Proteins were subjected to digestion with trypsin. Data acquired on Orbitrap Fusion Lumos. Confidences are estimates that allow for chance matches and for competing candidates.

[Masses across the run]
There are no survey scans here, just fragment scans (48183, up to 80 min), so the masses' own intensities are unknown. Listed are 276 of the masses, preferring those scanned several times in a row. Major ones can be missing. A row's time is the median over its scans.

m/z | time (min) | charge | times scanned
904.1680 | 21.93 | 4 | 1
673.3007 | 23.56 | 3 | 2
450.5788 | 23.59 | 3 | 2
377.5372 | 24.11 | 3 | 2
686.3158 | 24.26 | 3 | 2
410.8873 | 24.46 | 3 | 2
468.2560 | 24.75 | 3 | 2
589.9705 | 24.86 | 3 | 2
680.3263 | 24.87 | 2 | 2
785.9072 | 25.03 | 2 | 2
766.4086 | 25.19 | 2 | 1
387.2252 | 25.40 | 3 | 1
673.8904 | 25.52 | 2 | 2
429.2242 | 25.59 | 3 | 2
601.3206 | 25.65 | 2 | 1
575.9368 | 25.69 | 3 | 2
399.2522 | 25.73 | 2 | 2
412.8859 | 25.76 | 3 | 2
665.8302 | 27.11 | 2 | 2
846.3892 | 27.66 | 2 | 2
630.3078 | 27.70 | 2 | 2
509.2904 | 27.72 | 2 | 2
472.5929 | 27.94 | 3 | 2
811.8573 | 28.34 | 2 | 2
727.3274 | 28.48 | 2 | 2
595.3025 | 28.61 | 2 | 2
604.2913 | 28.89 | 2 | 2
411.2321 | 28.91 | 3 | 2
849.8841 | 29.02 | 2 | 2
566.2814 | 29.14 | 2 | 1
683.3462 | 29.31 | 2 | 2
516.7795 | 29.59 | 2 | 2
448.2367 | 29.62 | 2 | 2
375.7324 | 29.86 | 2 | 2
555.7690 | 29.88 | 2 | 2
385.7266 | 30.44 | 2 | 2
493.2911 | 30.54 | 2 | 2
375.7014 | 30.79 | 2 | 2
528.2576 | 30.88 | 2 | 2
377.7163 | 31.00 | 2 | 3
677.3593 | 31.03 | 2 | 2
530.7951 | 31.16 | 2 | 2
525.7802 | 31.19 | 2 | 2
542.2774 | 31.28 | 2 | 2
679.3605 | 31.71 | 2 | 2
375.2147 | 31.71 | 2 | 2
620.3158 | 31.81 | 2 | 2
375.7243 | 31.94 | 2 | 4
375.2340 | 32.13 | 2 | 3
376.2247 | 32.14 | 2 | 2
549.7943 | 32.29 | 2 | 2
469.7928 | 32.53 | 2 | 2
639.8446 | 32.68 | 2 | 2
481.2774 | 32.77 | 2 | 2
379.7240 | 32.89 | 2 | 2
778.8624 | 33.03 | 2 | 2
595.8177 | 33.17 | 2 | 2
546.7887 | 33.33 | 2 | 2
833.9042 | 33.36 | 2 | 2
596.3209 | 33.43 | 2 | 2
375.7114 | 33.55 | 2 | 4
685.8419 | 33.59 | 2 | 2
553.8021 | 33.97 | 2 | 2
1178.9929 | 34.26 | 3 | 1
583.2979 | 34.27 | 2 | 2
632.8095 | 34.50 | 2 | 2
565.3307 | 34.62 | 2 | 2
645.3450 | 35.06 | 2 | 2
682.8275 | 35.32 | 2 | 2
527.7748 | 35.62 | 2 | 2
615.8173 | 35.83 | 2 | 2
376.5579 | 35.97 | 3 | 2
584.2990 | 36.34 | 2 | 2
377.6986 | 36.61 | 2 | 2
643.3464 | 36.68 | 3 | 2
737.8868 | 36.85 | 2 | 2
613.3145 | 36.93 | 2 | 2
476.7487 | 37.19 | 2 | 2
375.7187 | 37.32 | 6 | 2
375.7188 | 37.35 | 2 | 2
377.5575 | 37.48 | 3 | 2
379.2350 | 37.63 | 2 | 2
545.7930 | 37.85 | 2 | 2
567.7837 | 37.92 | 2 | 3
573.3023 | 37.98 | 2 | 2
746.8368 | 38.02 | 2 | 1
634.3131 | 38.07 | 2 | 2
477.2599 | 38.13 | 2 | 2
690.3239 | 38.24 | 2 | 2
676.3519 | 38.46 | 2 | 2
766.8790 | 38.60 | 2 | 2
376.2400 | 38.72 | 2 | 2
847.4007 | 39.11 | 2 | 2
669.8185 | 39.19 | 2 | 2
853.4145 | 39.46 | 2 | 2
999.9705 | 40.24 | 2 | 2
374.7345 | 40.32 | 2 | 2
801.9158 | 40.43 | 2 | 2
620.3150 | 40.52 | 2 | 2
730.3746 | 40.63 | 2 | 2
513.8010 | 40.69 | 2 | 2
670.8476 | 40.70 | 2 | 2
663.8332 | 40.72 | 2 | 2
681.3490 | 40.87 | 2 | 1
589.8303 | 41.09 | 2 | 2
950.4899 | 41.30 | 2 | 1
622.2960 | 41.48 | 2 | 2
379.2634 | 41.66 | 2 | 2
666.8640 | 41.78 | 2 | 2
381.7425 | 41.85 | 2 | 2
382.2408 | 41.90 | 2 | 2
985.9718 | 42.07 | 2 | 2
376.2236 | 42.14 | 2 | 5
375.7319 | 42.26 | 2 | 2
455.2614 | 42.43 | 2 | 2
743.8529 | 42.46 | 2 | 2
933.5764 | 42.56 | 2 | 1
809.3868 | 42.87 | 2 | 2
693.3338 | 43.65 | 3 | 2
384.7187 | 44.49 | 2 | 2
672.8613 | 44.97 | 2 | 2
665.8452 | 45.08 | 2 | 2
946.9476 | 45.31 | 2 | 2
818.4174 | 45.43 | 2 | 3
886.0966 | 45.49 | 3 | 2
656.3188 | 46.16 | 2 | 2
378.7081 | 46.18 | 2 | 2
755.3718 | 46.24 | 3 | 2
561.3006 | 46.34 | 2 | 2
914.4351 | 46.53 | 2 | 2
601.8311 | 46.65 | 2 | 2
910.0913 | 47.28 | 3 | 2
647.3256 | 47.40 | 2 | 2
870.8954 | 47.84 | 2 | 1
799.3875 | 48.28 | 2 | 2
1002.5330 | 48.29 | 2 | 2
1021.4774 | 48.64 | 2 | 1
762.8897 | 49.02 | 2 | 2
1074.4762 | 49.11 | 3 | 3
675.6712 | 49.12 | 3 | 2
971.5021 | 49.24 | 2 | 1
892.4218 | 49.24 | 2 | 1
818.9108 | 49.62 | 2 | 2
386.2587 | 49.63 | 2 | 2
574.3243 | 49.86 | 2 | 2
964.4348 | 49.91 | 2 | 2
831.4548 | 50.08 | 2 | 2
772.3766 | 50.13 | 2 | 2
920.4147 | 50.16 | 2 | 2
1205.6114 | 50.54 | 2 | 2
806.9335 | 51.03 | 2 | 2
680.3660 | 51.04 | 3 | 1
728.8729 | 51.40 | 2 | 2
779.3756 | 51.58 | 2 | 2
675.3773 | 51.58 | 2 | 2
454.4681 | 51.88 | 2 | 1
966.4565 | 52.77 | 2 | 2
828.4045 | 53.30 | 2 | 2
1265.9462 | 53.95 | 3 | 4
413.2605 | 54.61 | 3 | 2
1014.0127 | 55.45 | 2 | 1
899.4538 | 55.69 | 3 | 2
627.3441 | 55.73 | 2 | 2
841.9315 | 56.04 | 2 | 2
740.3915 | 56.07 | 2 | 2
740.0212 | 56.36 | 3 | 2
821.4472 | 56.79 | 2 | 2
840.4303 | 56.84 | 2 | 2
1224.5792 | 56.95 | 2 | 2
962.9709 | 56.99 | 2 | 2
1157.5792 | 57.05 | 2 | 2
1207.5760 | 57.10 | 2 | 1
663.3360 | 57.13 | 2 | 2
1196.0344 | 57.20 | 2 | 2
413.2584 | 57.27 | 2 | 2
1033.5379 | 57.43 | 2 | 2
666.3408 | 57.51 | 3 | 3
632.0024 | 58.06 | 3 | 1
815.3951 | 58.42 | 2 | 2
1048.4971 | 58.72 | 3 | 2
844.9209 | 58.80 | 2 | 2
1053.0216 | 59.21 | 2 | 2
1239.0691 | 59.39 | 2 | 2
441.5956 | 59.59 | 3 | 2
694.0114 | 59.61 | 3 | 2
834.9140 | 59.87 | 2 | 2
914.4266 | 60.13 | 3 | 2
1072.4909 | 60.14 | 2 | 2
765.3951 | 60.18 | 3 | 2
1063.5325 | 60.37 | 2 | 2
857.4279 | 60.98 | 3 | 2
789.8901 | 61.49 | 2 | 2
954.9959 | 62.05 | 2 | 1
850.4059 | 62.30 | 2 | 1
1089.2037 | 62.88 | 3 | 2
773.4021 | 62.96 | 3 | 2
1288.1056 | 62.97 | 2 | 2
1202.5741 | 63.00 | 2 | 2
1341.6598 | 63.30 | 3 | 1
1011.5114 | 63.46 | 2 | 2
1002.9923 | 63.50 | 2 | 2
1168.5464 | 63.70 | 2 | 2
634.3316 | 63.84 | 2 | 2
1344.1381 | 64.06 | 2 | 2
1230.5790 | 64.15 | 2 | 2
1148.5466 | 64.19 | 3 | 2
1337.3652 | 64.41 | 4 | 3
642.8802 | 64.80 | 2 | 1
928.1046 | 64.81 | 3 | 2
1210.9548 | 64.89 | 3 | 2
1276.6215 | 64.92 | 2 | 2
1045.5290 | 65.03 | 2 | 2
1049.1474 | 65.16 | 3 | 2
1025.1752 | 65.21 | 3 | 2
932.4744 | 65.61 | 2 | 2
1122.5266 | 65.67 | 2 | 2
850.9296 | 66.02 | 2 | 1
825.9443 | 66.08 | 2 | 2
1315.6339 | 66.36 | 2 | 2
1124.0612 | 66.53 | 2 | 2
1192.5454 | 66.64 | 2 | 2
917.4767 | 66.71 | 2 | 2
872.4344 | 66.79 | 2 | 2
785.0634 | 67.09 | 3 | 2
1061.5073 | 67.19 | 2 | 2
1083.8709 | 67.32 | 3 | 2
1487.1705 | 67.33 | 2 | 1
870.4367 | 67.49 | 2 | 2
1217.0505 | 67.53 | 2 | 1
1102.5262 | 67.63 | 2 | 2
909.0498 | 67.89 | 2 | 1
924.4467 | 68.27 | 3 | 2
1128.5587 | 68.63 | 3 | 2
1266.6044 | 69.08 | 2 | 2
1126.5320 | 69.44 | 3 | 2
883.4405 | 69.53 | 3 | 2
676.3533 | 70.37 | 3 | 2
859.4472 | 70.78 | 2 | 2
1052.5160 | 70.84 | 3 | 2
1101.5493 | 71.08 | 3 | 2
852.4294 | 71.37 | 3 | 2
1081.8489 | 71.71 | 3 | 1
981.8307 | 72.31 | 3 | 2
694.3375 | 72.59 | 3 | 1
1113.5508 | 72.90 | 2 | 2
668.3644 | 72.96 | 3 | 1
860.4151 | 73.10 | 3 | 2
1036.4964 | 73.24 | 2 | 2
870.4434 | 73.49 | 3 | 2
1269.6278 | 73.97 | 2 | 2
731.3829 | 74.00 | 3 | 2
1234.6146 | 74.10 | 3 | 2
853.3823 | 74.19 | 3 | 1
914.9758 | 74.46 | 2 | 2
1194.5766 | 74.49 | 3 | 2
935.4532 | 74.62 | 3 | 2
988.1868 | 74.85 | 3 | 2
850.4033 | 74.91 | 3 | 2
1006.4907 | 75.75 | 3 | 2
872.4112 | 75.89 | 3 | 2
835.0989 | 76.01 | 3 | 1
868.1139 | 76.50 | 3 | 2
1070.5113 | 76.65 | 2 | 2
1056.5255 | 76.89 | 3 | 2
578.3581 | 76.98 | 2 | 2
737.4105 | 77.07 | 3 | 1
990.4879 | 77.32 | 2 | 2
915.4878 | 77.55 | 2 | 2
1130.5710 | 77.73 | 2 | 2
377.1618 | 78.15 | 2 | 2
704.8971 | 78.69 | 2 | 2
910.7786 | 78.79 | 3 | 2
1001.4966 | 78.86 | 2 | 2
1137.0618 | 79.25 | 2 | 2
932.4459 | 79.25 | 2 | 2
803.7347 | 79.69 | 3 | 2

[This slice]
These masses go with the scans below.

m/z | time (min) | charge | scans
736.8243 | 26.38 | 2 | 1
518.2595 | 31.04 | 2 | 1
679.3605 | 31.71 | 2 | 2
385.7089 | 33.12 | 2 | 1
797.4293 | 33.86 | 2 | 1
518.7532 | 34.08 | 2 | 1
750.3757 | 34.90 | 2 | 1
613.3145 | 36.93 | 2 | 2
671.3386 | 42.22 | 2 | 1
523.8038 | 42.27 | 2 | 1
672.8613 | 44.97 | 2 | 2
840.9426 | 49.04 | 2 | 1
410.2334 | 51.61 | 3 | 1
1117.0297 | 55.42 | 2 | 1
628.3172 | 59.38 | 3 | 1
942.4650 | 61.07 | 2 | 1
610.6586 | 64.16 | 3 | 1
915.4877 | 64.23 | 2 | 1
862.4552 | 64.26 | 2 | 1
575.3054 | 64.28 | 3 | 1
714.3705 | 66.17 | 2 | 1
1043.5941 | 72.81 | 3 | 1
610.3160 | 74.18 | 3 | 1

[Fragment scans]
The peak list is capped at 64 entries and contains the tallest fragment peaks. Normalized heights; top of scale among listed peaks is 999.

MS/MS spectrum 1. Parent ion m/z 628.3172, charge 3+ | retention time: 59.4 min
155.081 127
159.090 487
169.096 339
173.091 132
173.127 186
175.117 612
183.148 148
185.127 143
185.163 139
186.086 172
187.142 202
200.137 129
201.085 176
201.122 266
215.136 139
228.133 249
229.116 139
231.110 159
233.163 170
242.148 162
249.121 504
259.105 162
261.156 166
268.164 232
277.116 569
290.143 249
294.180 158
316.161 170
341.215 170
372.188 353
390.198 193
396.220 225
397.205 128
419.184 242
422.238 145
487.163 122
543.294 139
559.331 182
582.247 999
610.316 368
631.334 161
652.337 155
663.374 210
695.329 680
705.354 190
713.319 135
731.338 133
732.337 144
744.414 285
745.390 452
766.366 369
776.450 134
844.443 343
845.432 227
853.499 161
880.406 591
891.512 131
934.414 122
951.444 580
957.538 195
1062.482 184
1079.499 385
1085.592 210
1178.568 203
Best match: EFIFPAVQANAIYEDR, probability 99%
Fragment matches: y4 582.247, y5 695.329, y1 175.117, y7 880.406, y8 951.444, b2 277.116, a2 249.121, y9 1079.499, y6 766.366, b3-H2O 372.188, internal PA 169.096, internal VQ 228.133, y2 290.143, y3 419.184, internal PAV 268.164, internal PAVQ 396.220, y10 1178.568, b3 390.198, b6 705.354, y9-NH3 1062.482, internal AN 186.086, internal FPA 316.161, internal FI-CO 233.163, internal FI 261.156, b2-H2O 259.105, internal AI 185.127, internal VQ-CO 200.137, y8-NH3 934.414

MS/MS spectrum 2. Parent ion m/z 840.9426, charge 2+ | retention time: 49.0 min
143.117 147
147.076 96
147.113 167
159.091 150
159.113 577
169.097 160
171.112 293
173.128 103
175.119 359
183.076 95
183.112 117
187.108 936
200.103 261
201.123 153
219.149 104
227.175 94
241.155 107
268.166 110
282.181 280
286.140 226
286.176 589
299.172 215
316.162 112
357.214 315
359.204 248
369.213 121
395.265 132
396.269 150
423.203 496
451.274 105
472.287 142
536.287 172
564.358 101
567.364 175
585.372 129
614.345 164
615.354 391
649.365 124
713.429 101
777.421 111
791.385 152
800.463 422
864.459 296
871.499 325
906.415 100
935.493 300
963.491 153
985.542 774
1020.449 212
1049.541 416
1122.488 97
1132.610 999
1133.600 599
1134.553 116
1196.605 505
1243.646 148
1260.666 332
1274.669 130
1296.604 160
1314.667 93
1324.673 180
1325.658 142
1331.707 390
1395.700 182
Best match: SVVAQFNASQLITM[Oxidation]R, probability 99%
Fragment matches: y10-CH4SO 1132.610, b2 187.108, y9-CH4SO 985.542, b3 286.176, a2 159.113, y10 1196.605, y3 423.203, y7-CH4SO 800.463, y9 1049.541, y12-CH4SO 1331.707, y1 175.119, y11-CH4SO 1260.666, y8-CH4SO 871.499, b4 357.214, y8 935.493, y7 864.459, y3-CH4SO 359.204, internal VAQ 299.172, y12 1395.700, y11 1324.673, y4 536.287, b2-H2O 169.097, y4-CH4SO 472.287, y5-CH4SO 585.372, y5 649.365, y6 777.421, b3-H2O 268.166, y6-CH4SO 713.429

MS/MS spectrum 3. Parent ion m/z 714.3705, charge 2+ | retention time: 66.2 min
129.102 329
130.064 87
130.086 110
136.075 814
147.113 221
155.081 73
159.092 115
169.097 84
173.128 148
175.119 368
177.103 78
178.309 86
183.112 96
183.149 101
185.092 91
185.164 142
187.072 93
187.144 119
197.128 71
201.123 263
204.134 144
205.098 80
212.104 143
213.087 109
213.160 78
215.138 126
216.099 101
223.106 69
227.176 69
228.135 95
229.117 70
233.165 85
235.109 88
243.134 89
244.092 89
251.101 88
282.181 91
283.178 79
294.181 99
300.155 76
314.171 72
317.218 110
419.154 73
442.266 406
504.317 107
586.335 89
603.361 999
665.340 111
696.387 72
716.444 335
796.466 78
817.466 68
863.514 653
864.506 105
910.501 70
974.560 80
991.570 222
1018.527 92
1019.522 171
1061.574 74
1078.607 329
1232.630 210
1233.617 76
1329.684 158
Best match: ADYSQFIPALFR, probability 99%
Fragment matches: y5 603.361, immonium Y 136.075, y7 863.514, y1 175.119, y6 716.444, y9 1078.607, y8 991.570, internal SQ 216.099, b2 187.072, internal IPA 282.181, y5-NH3 586.335, internal YS 251.101, internal PA 169.097, y9-NH3 1061.574, b4-H2O 419.154, internal YS-CO 223.106

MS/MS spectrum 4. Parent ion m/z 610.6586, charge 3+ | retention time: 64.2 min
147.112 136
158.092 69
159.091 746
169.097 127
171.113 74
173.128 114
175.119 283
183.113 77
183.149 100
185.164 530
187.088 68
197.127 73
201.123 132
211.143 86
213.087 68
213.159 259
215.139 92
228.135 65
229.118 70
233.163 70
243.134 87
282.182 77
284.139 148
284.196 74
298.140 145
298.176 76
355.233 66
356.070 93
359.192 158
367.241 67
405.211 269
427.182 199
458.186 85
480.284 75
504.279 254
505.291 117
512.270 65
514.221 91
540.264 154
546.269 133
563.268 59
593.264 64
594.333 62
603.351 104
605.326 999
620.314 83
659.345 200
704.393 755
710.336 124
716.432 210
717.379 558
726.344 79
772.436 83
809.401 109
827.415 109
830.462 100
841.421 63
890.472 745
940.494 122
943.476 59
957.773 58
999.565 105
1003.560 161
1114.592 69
Best match: LVTSPAEE[Methyl]VWVTVTER, probability 40% / LVTSPAE[Methyl]EVWVTVTER, probability 15%
Fragment matches, assuming the first: y5 605.326, y6 704.393, immonium W 159.091, y7 890.472, a2 185.164, y1 175.119, y3 405.211, b2 213.159, y4 504.279, internal PAEE[Methyl]V 540.264, internal PAE 298.140, internal VT 201.123, internal PA 169.097, b9 940.494, internal VT-CO 173.128, y14++ 809.401, internal E[Methyl]V-CO 215.139, internal E[Methyl]V 243.134, internal PAEE[Methyl]VW 726.344, internal VT-H2O 183.113, b5-H2O 480.284, y1-NH3 158.092, y9-H2O 1114.592, b8 841.421

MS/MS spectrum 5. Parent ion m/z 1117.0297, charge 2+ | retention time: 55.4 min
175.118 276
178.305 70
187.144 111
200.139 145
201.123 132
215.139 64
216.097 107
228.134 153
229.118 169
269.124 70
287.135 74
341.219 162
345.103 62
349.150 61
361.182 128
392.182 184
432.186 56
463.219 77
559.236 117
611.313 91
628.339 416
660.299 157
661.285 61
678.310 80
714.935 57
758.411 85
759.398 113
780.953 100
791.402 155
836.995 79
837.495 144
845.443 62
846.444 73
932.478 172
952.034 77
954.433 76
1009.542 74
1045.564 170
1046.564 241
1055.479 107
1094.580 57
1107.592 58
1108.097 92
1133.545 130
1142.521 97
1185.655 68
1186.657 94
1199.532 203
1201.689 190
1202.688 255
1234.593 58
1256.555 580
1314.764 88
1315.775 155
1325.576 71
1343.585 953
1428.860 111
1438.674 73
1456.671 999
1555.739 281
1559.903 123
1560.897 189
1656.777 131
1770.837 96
Best match: DLYANTVLSGGSTM[Oxidation]YPGISDR, probability 98%
Fragment matches: y14 1456.671, y13 1343.585, y12 1256.555, y15 1555.739, y1 175.118, y11 1199.532, b3 392.182, b2 229.118, b6-H2O 660.299, a2 201.123, y16 1656.777, y9 1055.479, internal NT 216.097, y10 1142.521, y17 1770.837, b6 678.310, b4 463.219, y8 954.433, internal ANT 287.135, y13-H2O 1325.576, internal ANT-H2O 269.124, internal YAN 349.150, b6-NH3 661.285

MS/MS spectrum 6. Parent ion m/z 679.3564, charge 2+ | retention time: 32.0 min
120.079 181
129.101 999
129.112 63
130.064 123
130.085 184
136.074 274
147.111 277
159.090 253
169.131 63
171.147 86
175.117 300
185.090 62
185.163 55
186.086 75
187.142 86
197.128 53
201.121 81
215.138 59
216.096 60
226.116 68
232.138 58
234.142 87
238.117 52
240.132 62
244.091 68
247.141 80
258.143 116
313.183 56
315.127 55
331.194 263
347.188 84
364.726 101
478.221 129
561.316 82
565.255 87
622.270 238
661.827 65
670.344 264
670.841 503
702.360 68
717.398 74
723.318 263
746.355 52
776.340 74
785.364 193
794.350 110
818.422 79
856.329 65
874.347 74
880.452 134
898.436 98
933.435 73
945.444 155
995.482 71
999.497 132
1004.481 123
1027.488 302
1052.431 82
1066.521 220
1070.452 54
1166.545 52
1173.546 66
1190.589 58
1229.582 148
Best match: KYADYGVTLAEK, probability 99%
Fragment matches: y1-H2O 129.101, prec-NH3++ 670.841, y1 147.111, immonium Y 136.074, prec-H2O++ 670.344, y10 1066.521, y1-NH3 130.085, y11 1229.582, y8 880.452, b4 478.221, y2-H2O 258.143, b8 898.436, y3 347.188, y5 561.316, y7 717.398, y9 995.482

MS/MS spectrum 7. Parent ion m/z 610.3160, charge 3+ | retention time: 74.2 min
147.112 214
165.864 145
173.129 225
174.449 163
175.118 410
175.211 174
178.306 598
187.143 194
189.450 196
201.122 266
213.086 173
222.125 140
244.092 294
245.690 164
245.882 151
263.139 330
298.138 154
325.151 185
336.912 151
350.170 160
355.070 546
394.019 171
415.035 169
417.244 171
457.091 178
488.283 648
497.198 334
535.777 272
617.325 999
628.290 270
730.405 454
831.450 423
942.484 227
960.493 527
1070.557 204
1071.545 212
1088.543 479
Best match: ENVGDLIQETLEALER, probability 99%
Fragment matches: y5 617.325, y4 488.283, y8 960.493, y9 1088.543, y6 730.405, y7 831.450, y1 175.118, b5-H2O 497.198, b2 244.092, y9-H2O++ 535.777, b6 628.290, y8-H2O 942.484, y9-NH3 1071.545, y9-H2O 1070.557, b3-H2O 325.151, y3 417.244

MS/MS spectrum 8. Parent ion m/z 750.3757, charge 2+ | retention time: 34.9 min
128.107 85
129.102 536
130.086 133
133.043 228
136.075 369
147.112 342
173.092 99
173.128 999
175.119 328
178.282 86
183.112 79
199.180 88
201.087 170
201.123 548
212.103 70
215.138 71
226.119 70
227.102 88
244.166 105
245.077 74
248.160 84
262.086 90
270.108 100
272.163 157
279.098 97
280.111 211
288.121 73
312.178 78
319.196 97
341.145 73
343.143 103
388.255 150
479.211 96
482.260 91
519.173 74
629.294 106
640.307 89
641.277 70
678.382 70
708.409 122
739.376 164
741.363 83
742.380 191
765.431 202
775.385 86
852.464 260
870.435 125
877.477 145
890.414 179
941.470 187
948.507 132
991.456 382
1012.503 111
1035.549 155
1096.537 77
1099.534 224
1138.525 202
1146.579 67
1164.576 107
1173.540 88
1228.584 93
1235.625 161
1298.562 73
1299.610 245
Best match: TVAESAAQLM[Oxidation]YATK, probability 99%
Fragment matches: a2 173.128, b2 201.123, y1-H2O 129.102, immonium Y 136.075, y1 147.112, y12 1299.610, y10 1099.534, y6 742.380, y8 941.470, internal AE 201.087, y12-CH4SO 1235.625, b3 272.163, y10-CH4SO 1035.549, y8-CH4SO 877.477, y1-NH3 130.086, y9-CH4SO 948.507, y7 870.435, y9 1012.503, y5 629.294, a3 244.166, internal AES-H2O 270.108, internal AT 173.092, y3 319.196, y11 1228.584, y4 482.260, y2 248.160, prec-H2O++ 741.363, b2-H2O 183.112, internal AES 288.121, y6-CH4SO 678.382

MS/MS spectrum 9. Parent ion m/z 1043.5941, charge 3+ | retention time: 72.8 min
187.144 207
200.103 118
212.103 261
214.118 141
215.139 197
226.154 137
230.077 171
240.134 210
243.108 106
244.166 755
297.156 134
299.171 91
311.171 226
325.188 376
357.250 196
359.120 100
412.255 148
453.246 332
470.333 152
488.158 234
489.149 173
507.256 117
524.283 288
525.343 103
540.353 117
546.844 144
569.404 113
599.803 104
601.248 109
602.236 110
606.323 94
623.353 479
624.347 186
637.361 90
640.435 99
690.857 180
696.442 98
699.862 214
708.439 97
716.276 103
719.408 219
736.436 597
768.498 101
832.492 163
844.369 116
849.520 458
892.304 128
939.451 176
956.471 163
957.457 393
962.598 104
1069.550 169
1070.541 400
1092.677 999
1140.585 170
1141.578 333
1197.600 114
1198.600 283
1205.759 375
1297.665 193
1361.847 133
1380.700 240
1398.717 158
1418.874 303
Best match: NDEELN[Deamidated]KLLAGVTIAQGGVLPNIQAVLLPK, probability 95%
Fragment matches: y10 1092.677, y2 244.166, internal PNIQAV 623.353, b9 1070.541, b8 957.457, internal LPN 325.188, y11 1205.759, b10 1141.578, internal PNIQ 453.246, y14 1418.874, internal PNIQA 524.283, b11 1198.600, internal PN 212.103, b13-H2O 1380.700, b4 488.158, b13++ 699.862, internal TI-CO 187.144, internal TI 215.139, y3 357.250, b12 1297.665, b13-H2O++ 690.857, b8-H2O 939.451, b2 230.077, b13 1398.717, y4 470.333, internal IQAV 412.255, y10++ 546.844, internal GGV 214.118, y2-H2O 226.154, y13 1361.847, internal AQ 200.103, b7 844.369, y5 569.404, b5 601.248, internal QGG 243.108, b11++ 599.803, b6 716.276, y7 768.498, b3 359.120, y6 640.435, internal QAV 299.171

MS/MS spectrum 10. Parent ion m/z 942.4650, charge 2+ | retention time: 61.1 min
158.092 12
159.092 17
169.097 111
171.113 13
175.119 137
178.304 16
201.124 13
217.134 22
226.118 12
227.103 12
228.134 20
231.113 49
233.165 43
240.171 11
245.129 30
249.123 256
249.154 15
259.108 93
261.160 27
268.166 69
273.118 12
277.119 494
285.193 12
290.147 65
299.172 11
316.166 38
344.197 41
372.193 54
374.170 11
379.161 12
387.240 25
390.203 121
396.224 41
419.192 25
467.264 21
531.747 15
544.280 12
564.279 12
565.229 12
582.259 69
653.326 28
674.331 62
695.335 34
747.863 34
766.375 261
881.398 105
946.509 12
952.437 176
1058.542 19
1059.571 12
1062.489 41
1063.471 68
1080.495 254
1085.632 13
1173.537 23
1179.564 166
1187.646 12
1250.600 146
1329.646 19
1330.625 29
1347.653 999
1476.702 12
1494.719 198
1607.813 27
Relative to scan 1, this peptide measures about 0.99 Da heavier. Shared peaks include that scan's b2, b3, y1, y2, y3, y5 and y6. Shifted by that mass: scan 1's y7 to 881.398, y8 to 952.437, y9 to 1080.495, y10 to 1179.564.
Best match: EFIFPAVQAN[Deamidated]AIYEDR, probability 99%
Fragment matches: y12 1347.653, b2 277.119, y6 766.375, a2 249.123, y9 1080.495, y13 1494.719, y8 952.437, y10 1179.564, y11 1250.600, y1 175.119, b3 390.203, internal PA 169.097, y7 881.398, b2-H2O 259.108, internal PAV 268.166, y9-NH3 1063.471, y2 290.147, y12++ 674.331, b3-H2O 372.193, internal FI-CO 233.165, internal PAVQ 396.224, y9-H2O 1062.489, internal FPA 316.166, y13++ 747.863, y5 695.335, internal FP 245.129, y12-NH3 1330.625, y14 1607.813, internal FI 261.160, y3 419.192, internal FP-CO 217.134, internal PAVQA 467.264, internal VQ 228.134, y12-H2O 1329.646, y9-H2O++ 531.747, internal AV 171.113, y4-NH3 565.229, y2-NH3 273.118, y1-NH3 158.092, y13-H2O 1476.702, internal AVQ 299.172

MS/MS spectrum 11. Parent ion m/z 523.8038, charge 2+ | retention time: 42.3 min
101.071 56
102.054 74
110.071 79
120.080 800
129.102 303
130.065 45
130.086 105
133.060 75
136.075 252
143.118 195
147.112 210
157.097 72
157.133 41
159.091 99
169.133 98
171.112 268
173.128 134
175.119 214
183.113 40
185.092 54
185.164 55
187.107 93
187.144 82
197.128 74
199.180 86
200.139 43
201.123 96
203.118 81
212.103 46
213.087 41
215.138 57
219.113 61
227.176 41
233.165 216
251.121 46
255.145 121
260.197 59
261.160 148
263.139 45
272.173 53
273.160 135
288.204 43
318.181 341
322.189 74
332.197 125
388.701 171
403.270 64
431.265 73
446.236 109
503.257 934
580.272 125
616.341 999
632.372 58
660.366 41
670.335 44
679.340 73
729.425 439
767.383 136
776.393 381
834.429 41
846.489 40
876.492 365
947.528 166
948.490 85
Best match: VAFLLGSSPR, probability 99%
Fragment matches: y6 616.341, y5 503.257, immonium F 120.080, y7 729.425, y8 876.492, b3 318.181, b2 171.112, internal FL-CO 233.165, y1 175.119, a2 143.118, y9 947.528, internal FL 261.160, internal AFL 332.197, y2-NH3 255.145, y4 446.236, internal LL-CO 199.180, b4 431.265, internal SP-CO 157.097, a4 403.270, internal AF 219.113, internal SP 185.092, y2 272.173, internal LL 227.176

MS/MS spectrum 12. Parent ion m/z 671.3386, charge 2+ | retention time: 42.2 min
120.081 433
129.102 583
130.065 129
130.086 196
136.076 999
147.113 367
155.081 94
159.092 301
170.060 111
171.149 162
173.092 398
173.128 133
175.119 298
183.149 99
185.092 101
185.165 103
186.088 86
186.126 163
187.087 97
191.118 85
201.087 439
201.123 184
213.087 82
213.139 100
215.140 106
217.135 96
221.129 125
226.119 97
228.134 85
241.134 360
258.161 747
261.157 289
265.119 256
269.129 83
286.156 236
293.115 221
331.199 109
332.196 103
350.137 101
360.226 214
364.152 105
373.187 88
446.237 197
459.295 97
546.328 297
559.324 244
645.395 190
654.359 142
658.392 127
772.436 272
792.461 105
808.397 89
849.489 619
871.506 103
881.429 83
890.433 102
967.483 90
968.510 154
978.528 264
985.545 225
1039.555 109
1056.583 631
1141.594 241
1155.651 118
Best match: AEYEGFVSVVNK, probability 99%
Fragment matches: immonium Y 136.076, y8 849.489, y1-H2O 129.102, b2 201.087, immonium F 120.081, a2 173.092, y1 147.113, y5 546.328, y2 261.157, y9 978.528, y10 1141.594, y3 360.226, y1-NH3 130.086, y6 645.395, y7 792.461, b3 364.152, internal YEG 350.137, y4 459.295

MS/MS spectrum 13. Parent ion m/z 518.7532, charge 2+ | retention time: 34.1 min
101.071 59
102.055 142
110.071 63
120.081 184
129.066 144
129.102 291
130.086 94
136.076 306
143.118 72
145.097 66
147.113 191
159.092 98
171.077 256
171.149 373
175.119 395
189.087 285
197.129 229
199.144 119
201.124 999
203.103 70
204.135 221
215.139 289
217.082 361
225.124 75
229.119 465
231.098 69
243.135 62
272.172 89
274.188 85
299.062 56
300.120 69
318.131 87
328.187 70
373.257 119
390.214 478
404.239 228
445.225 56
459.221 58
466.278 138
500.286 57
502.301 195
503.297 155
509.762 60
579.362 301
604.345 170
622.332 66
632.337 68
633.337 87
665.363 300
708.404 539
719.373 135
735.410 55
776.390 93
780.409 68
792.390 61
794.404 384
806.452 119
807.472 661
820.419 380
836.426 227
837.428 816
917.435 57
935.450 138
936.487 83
Best match: TN[Deamidated]TDTIWGK, probability 99%
Fragment matches: y3 390.214, y7 820.419, b2 217.082, y1-H2O 129.102, a2 189.087, y2 204.135, y1 147.113, y5 604.345, y4 503.297, y8 935.450, y6 719.373, immonium W 159.092, y1-NH3 130.086, b3 318.131, b3-H2O 300.120, y8-H2O++ 459.221, y8-H2O 917.435

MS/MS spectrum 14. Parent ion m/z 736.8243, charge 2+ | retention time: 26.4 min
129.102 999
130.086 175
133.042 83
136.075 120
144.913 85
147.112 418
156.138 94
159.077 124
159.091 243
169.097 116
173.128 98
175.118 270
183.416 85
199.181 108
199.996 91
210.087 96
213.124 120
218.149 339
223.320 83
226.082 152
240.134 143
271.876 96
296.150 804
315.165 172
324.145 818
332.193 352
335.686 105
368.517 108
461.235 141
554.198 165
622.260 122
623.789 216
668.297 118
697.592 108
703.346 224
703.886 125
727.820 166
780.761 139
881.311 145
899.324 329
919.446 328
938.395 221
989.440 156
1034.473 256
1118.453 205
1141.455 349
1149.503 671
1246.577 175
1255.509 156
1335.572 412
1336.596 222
Best match: HWDDGSNSLQ[Deamidated]NAK, probability 98%
Fragment matches: y1-H2O 129.102, b2 324.145, a2 296.150, y11 1149.503, y1 147.112, y12 1335.572, y3 332.193, b10 1141.455, y2 218.149, b8 899.324, y9 919.446, y10 1034.473, immonium W 159.091, y1-NH3 130.086, y3-NH3 315.165, prec-H2O++ 727.820, b4 554.198, b11 1255.509, b8-H2O 881.311, y4 461.235, y12++ 668.297

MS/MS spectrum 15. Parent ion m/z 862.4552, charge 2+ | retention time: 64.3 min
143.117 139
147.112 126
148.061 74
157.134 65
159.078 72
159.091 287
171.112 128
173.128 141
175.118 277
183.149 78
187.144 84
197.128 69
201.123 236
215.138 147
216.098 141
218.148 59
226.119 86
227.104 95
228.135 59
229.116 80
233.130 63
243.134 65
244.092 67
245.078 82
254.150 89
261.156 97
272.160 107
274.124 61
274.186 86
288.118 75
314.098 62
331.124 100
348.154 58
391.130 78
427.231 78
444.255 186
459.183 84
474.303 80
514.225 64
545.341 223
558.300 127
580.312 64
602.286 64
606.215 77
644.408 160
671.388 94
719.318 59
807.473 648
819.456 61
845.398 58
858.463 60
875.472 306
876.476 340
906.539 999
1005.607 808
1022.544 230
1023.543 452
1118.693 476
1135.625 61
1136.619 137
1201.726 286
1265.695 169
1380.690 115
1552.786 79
Best match: TNDQM[Oxidation]LVVYVASLVR, probability 99%
Fragment matches: y8 906.539, y9 1005.607, y7 807.473, y10 1118.693, y11-CH4SO 1201.726, y1 175.118, internal SL 201.123, y5 545.341, y6 644.408, internal SL-CO 173.128, b2 216.098, b3 331.124, y2 274.186, b4 459.183, y4 474.303, internal DQM[Oxidation] 391.130, b5 606.215, internal AS 159.078, internal DQ 244.092, b3-NH3 314.098
Probably co-isolated: AVTADELFGFINPATR (2+, m/z 861.45): b2 171.112, b3 272.160, y4 444.255, y5 558.300, y8 875.472, y9 1022.544, y10 1135.625

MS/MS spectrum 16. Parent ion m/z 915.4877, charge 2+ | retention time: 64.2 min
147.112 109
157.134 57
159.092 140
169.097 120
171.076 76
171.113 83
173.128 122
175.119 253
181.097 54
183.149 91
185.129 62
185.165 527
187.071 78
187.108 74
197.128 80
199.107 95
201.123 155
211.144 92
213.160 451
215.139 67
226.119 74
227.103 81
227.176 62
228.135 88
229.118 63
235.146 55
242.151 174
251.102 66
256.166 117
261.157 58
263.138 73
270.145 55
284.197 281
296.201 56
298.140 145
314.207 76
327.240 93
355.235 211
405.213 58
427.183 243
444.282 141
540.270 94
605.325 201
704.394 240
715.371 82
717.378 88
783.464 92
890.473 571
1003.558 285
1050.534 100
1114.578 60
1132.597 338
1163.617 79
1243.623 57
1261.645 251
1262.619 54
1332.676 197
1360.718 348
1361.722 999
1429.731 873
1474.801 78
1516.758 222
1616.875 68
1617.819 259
Best match: LVTSPAEE[Methyl]VWVTVTER, probability 30%
Fragment matches: y12 1429.731, y7 890.473, a2 185.165, b2 213.160, y9 1132.597, y14 1617.819, y1 175.119, y10 1261.645, y6 704.394, y13 1516.758, y5 605.325, y11 1332.676, internal VT 201.123, internal PAE 298.140, immonium W 159.092, internal VT-CO 173.128, internal PA 169.097, internal PAEE[Methyl]V 540.270, y12++ 715.371, b3 314.207, y9-H2O 1114.578, y3 405.213, y10-H2O 1243.623, b3-H2O 296.201

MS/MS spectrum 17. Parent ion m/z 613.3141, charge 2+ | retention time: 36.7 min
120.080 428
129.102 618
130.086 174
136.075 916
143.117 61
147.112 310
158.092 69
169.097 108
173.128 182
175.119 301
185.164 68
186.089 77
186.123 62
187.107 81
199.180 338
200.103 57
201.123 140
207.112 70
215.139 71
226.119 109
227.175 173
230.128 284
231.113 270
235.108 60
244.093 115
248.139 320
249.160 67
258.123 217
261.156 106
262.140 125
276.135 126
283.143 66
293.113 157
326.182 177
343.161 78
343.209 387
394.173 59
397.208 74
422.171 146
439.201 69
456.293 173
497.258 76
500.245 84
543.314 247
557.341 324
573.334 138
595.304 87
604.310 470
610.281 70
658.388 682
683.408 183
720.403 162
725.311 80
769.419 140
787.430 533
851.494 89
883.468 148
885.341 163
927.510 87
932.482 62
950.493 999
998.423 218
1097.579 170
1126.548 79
Best match: VDQYFAQINK, probability 99%
Fragment matches: immonium Y 136.075, y1-H2O 129.102, prec-H2O++ 604.310, immonium F 120.080, y1 147.112, y1-NH3 130.086, y6 720.403, y7 883.468, y5 573.334, y2 261.156, a2 187.107, y9 1126.548, b3 343.161

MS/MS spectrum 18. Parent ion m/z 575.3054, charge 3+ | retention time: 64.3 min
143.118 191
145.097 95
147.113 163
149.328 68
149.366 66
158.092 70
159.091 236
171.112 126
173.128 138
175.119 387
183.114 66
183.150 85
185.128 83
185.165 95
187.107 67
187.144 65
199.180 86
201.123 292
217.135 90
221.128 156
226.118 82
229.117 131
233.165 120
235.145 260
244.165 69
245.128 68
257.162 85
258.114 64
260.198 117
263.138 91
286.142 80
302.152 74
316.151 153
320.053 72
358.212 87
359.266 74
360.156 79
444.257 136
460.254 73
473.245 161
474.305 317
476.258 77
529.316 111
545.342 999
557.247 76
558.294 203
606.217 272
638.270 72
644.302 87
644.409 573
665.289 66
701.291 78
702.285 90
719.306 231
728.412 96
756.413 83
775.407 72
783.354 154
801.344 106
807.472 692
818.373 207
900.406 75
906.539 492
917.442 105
The same neutral mass as scan 15, at another charge and at about the same time. Recurring here: scan 15's b5, y1, y4, y5, y6, y7 and y8.
Best match: TNDQM[Oxidation]LVVYVASLVR, probability 99%
Fragment matches: y5 545.342, y7 807.472, y6 644.409, y8 906.539, y1 175.119, y4 474.305, internal SL 201.123, b5 606.217, internal VY-CO 235.145, b6 719.306, b7 818.373, internal VA-CO 143.118, internal SL-CO 173.128, internal VA 171.112, b7-NH3 801.344, b8 917.442, internal VY 263.138, y2-NH3 257.162, b6-H2O 701.291, b8-NH3 900.406, y1-NH3 158.092, internal SL-H2O 183.114

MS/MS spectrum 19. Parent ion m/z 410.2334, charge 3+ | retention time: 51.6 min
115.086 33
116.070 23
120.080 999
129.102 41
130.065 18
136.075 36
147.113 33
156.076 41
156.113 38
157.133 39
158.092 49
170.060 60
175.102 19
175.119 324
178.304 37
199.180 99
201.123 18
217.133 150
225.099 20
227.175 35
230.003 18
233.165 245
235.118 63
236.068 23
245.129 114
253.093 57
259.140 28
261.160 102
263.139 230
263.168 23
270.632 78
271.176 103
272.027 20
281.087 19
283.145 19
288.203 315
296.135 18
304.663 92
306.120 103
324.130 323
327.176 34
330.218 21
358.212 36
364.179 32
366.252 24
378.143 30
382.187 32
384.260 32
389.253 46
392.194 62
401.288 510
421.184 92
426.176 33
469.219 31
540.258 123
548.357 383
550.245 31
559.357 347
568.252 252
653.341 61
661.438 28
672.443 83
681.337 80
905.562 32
Best match: ADHPFLFIIR, probability 99%
Fragment matches: immonium F 120.080, y3 401.288, y4 548.357, y1 175.119, b3 324.130, y2 288.203, b5 568.252, internal FL-CO 233.165, internal PF-CO 217.133, a5 540.258, internal PF 245.129, y2-NH3 271.176, b3-H2O 306.120, internal FL 261.160, internal II-CO 199.180, b4 421.184, b6 681.337, internal HP 235.118, a6 653.341, internal DH 253.093, y1-NH3 158.092, internal PFL 358.212, internal II 227.175, y3-NH3 384.260, y7 905.562, internal HPF 382.187, b5-H2O 550.245, y5 661.438, internal DH-CO 225.099, a3 296.135

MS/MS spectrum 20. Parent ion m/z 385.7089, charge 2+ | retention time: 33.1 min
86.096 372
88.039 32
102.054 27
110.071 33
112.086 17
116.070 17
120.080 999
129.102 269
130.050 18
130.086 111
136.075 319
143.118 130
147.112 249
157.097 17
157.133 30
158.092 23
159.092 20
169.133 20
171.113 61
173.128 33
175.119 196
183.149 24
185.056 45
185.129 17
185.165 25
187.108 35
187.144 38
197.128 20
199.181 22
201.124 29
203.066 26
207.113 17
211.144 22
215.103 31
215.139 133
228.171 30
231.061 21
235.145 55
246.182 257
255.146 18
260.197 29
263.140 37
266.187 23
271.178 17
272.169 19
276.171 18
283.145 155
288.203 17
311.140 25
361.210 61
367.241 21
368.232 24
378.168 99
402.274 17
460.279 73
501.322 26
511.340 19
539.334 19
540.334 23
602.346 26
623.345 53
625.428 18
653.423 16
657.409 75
Best match: no reliable match

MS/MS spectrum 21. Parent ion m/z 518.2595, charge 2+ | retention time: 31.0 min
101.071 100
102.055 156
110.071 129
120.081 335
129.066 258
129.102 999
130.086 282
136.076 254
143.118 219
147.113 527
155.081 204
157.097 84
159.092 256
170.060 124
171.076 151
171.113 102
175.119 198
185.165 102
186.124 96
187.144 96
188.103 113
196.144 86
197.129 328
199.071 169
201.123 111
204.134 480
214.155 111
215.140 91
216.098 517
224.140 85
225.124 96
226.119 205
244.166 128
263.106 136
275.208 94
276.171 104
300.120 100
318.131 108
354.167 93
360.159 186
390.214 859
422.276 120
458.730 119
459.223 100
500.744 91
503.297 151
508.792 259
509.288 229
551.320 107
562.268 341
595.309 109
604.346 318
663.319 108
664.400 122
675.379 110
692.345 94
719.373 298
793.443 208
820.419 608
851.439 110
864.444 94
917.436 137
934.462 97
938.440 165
Compared with scan 13, the neutral mass is about 0.99 Da lighter. Recurring here: scan 13's y1, y2, y3, y4, y5, y6 and y7. Moved by the same mass: that scan's b2 to 216.098, y8 to 934.462.
Best match: TNTDTIWGK, probability 99%
Fragment matches: y1-H2O 129.102, y3 390.214, y7 820.419, y1 147.113, b2 216.098, y2 204.134, y5 604.346, y6 719.373, y1-NH3 130.086, immonium W 159.092, b2-NH3 199.071, y4 503.297, y8-NH3 917.436, y8-H2O++ 458.730, a2 188.103, internal TDT 318.131, y8-NH3++ 459.223, b3-NH3 300.120, y8 934.462, y2-H2O 186.124

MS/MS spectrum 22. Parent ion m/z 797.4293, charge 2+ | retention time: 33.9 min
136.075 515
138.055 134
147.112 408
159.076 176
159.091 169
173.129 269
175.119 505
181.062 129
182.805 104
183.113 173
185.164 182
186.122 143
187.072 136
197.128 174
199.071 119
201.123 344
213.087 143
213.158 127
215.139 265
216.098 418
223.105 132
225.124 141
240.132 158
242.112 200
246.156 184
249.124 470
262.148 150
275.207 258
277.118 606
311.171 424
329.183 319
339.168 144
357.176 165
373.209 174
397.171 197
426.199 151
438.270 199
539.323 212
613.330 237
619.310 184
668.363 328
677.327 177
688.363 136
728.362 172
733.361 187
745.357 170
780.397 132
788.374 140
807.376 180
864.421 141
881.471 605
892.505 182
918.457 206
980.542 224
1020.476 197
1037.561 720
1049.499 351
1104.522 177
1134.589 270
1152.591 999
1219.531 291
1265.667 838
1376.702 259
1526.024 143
Best match: no peptide assigned

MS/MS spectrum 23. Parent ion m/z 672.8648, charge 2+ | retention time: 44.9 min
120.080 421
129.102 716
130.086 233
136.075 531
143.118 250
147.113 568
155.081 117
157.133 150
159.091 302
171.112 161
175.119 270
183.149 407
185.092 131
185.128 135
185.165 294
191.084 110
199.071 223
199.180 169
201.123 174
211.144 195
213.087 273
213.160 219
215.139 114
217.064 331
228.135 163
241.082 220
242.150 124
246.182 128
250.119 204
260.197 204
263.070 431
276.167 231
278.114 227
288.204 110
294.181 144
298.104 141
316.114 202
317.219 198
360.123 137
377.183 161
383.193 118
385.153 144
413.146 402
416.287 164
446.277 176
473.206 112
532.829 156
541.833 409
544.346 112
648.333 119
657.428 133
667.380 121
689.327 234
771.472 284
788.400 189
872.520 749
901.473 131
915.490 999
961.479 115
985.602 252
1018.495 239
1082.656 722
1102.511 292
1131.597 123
Best match: M[Oxidation]DPLTNLQVAVK, probability 99%
Fragment matches: y8 872.520, y10 1082.656, y1-H2O 129.102, y1 147.113, b2 263.070, y10++ 541.833, y7 771.472, y9 985.602, y1-NH3 130.086, b2-CH4SO 199.071, y3 317.219, y4 416.287, y10-H2O++ 532.829, b3 360.123, y6 657.428, y2 246.182, internal PLTNLQ 667.380, b4 473.206, y5 544.346

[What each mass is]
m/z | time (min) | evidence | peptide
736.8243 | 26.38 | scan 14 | HWDDGSNSLQ[Deamidated]NAK
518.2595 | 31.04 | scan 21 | TNTDTIWGK
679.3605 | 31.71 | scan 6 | KYADYGVTLAEK
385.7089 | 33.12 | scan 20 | no label
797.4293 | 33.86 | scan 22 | no label
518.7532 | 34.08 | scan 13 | TN[Deamidated]TDTIWGK
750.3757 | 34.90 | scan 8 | TVAESAAQLM[Oxidation]YATK
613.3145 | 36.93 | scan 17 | VDQYFAQINK
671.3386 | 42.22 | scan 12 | AEYEGFVSVVNK
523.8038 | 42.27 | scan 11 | VAFLLGSSPR
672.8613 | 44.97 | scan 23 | M[Oxidation]DPLTNLQVAVK
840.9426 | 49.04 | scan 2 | SVVAQFNASQLITM[Oxidation]R
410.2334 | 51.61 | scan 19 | ADHPFLFIIR
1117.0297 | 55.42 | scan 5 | DLYANTVLSGGSTM[Oxidation]YPGISDR
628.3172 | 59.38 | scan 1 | EFIFPAVQANAIYEDR
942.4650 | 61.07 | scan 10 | EFIFPAVQAN[Deamidated]AIYEDR
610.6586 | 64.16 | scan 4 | LVTSPAEE[Methyl]VWVTVTER (only a guess)
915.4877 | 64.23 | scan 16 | LVTSPAEE[Methyl]VWVTVTER (only a guess)
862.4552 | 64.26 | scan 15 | TNDQM[Oxidation]LVVYVASLVR
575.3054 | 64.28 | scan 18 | TNDQM[Oxidation]LVVYVASLVR
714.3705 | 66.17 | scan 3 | ADYSQFIPALFR
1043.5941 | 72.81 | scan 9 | NDEELN[Deamidated]KLLAGVTIAQGGVLPNIQAVLLPK
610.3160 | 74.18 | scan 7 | ENVGDLIQETLEALER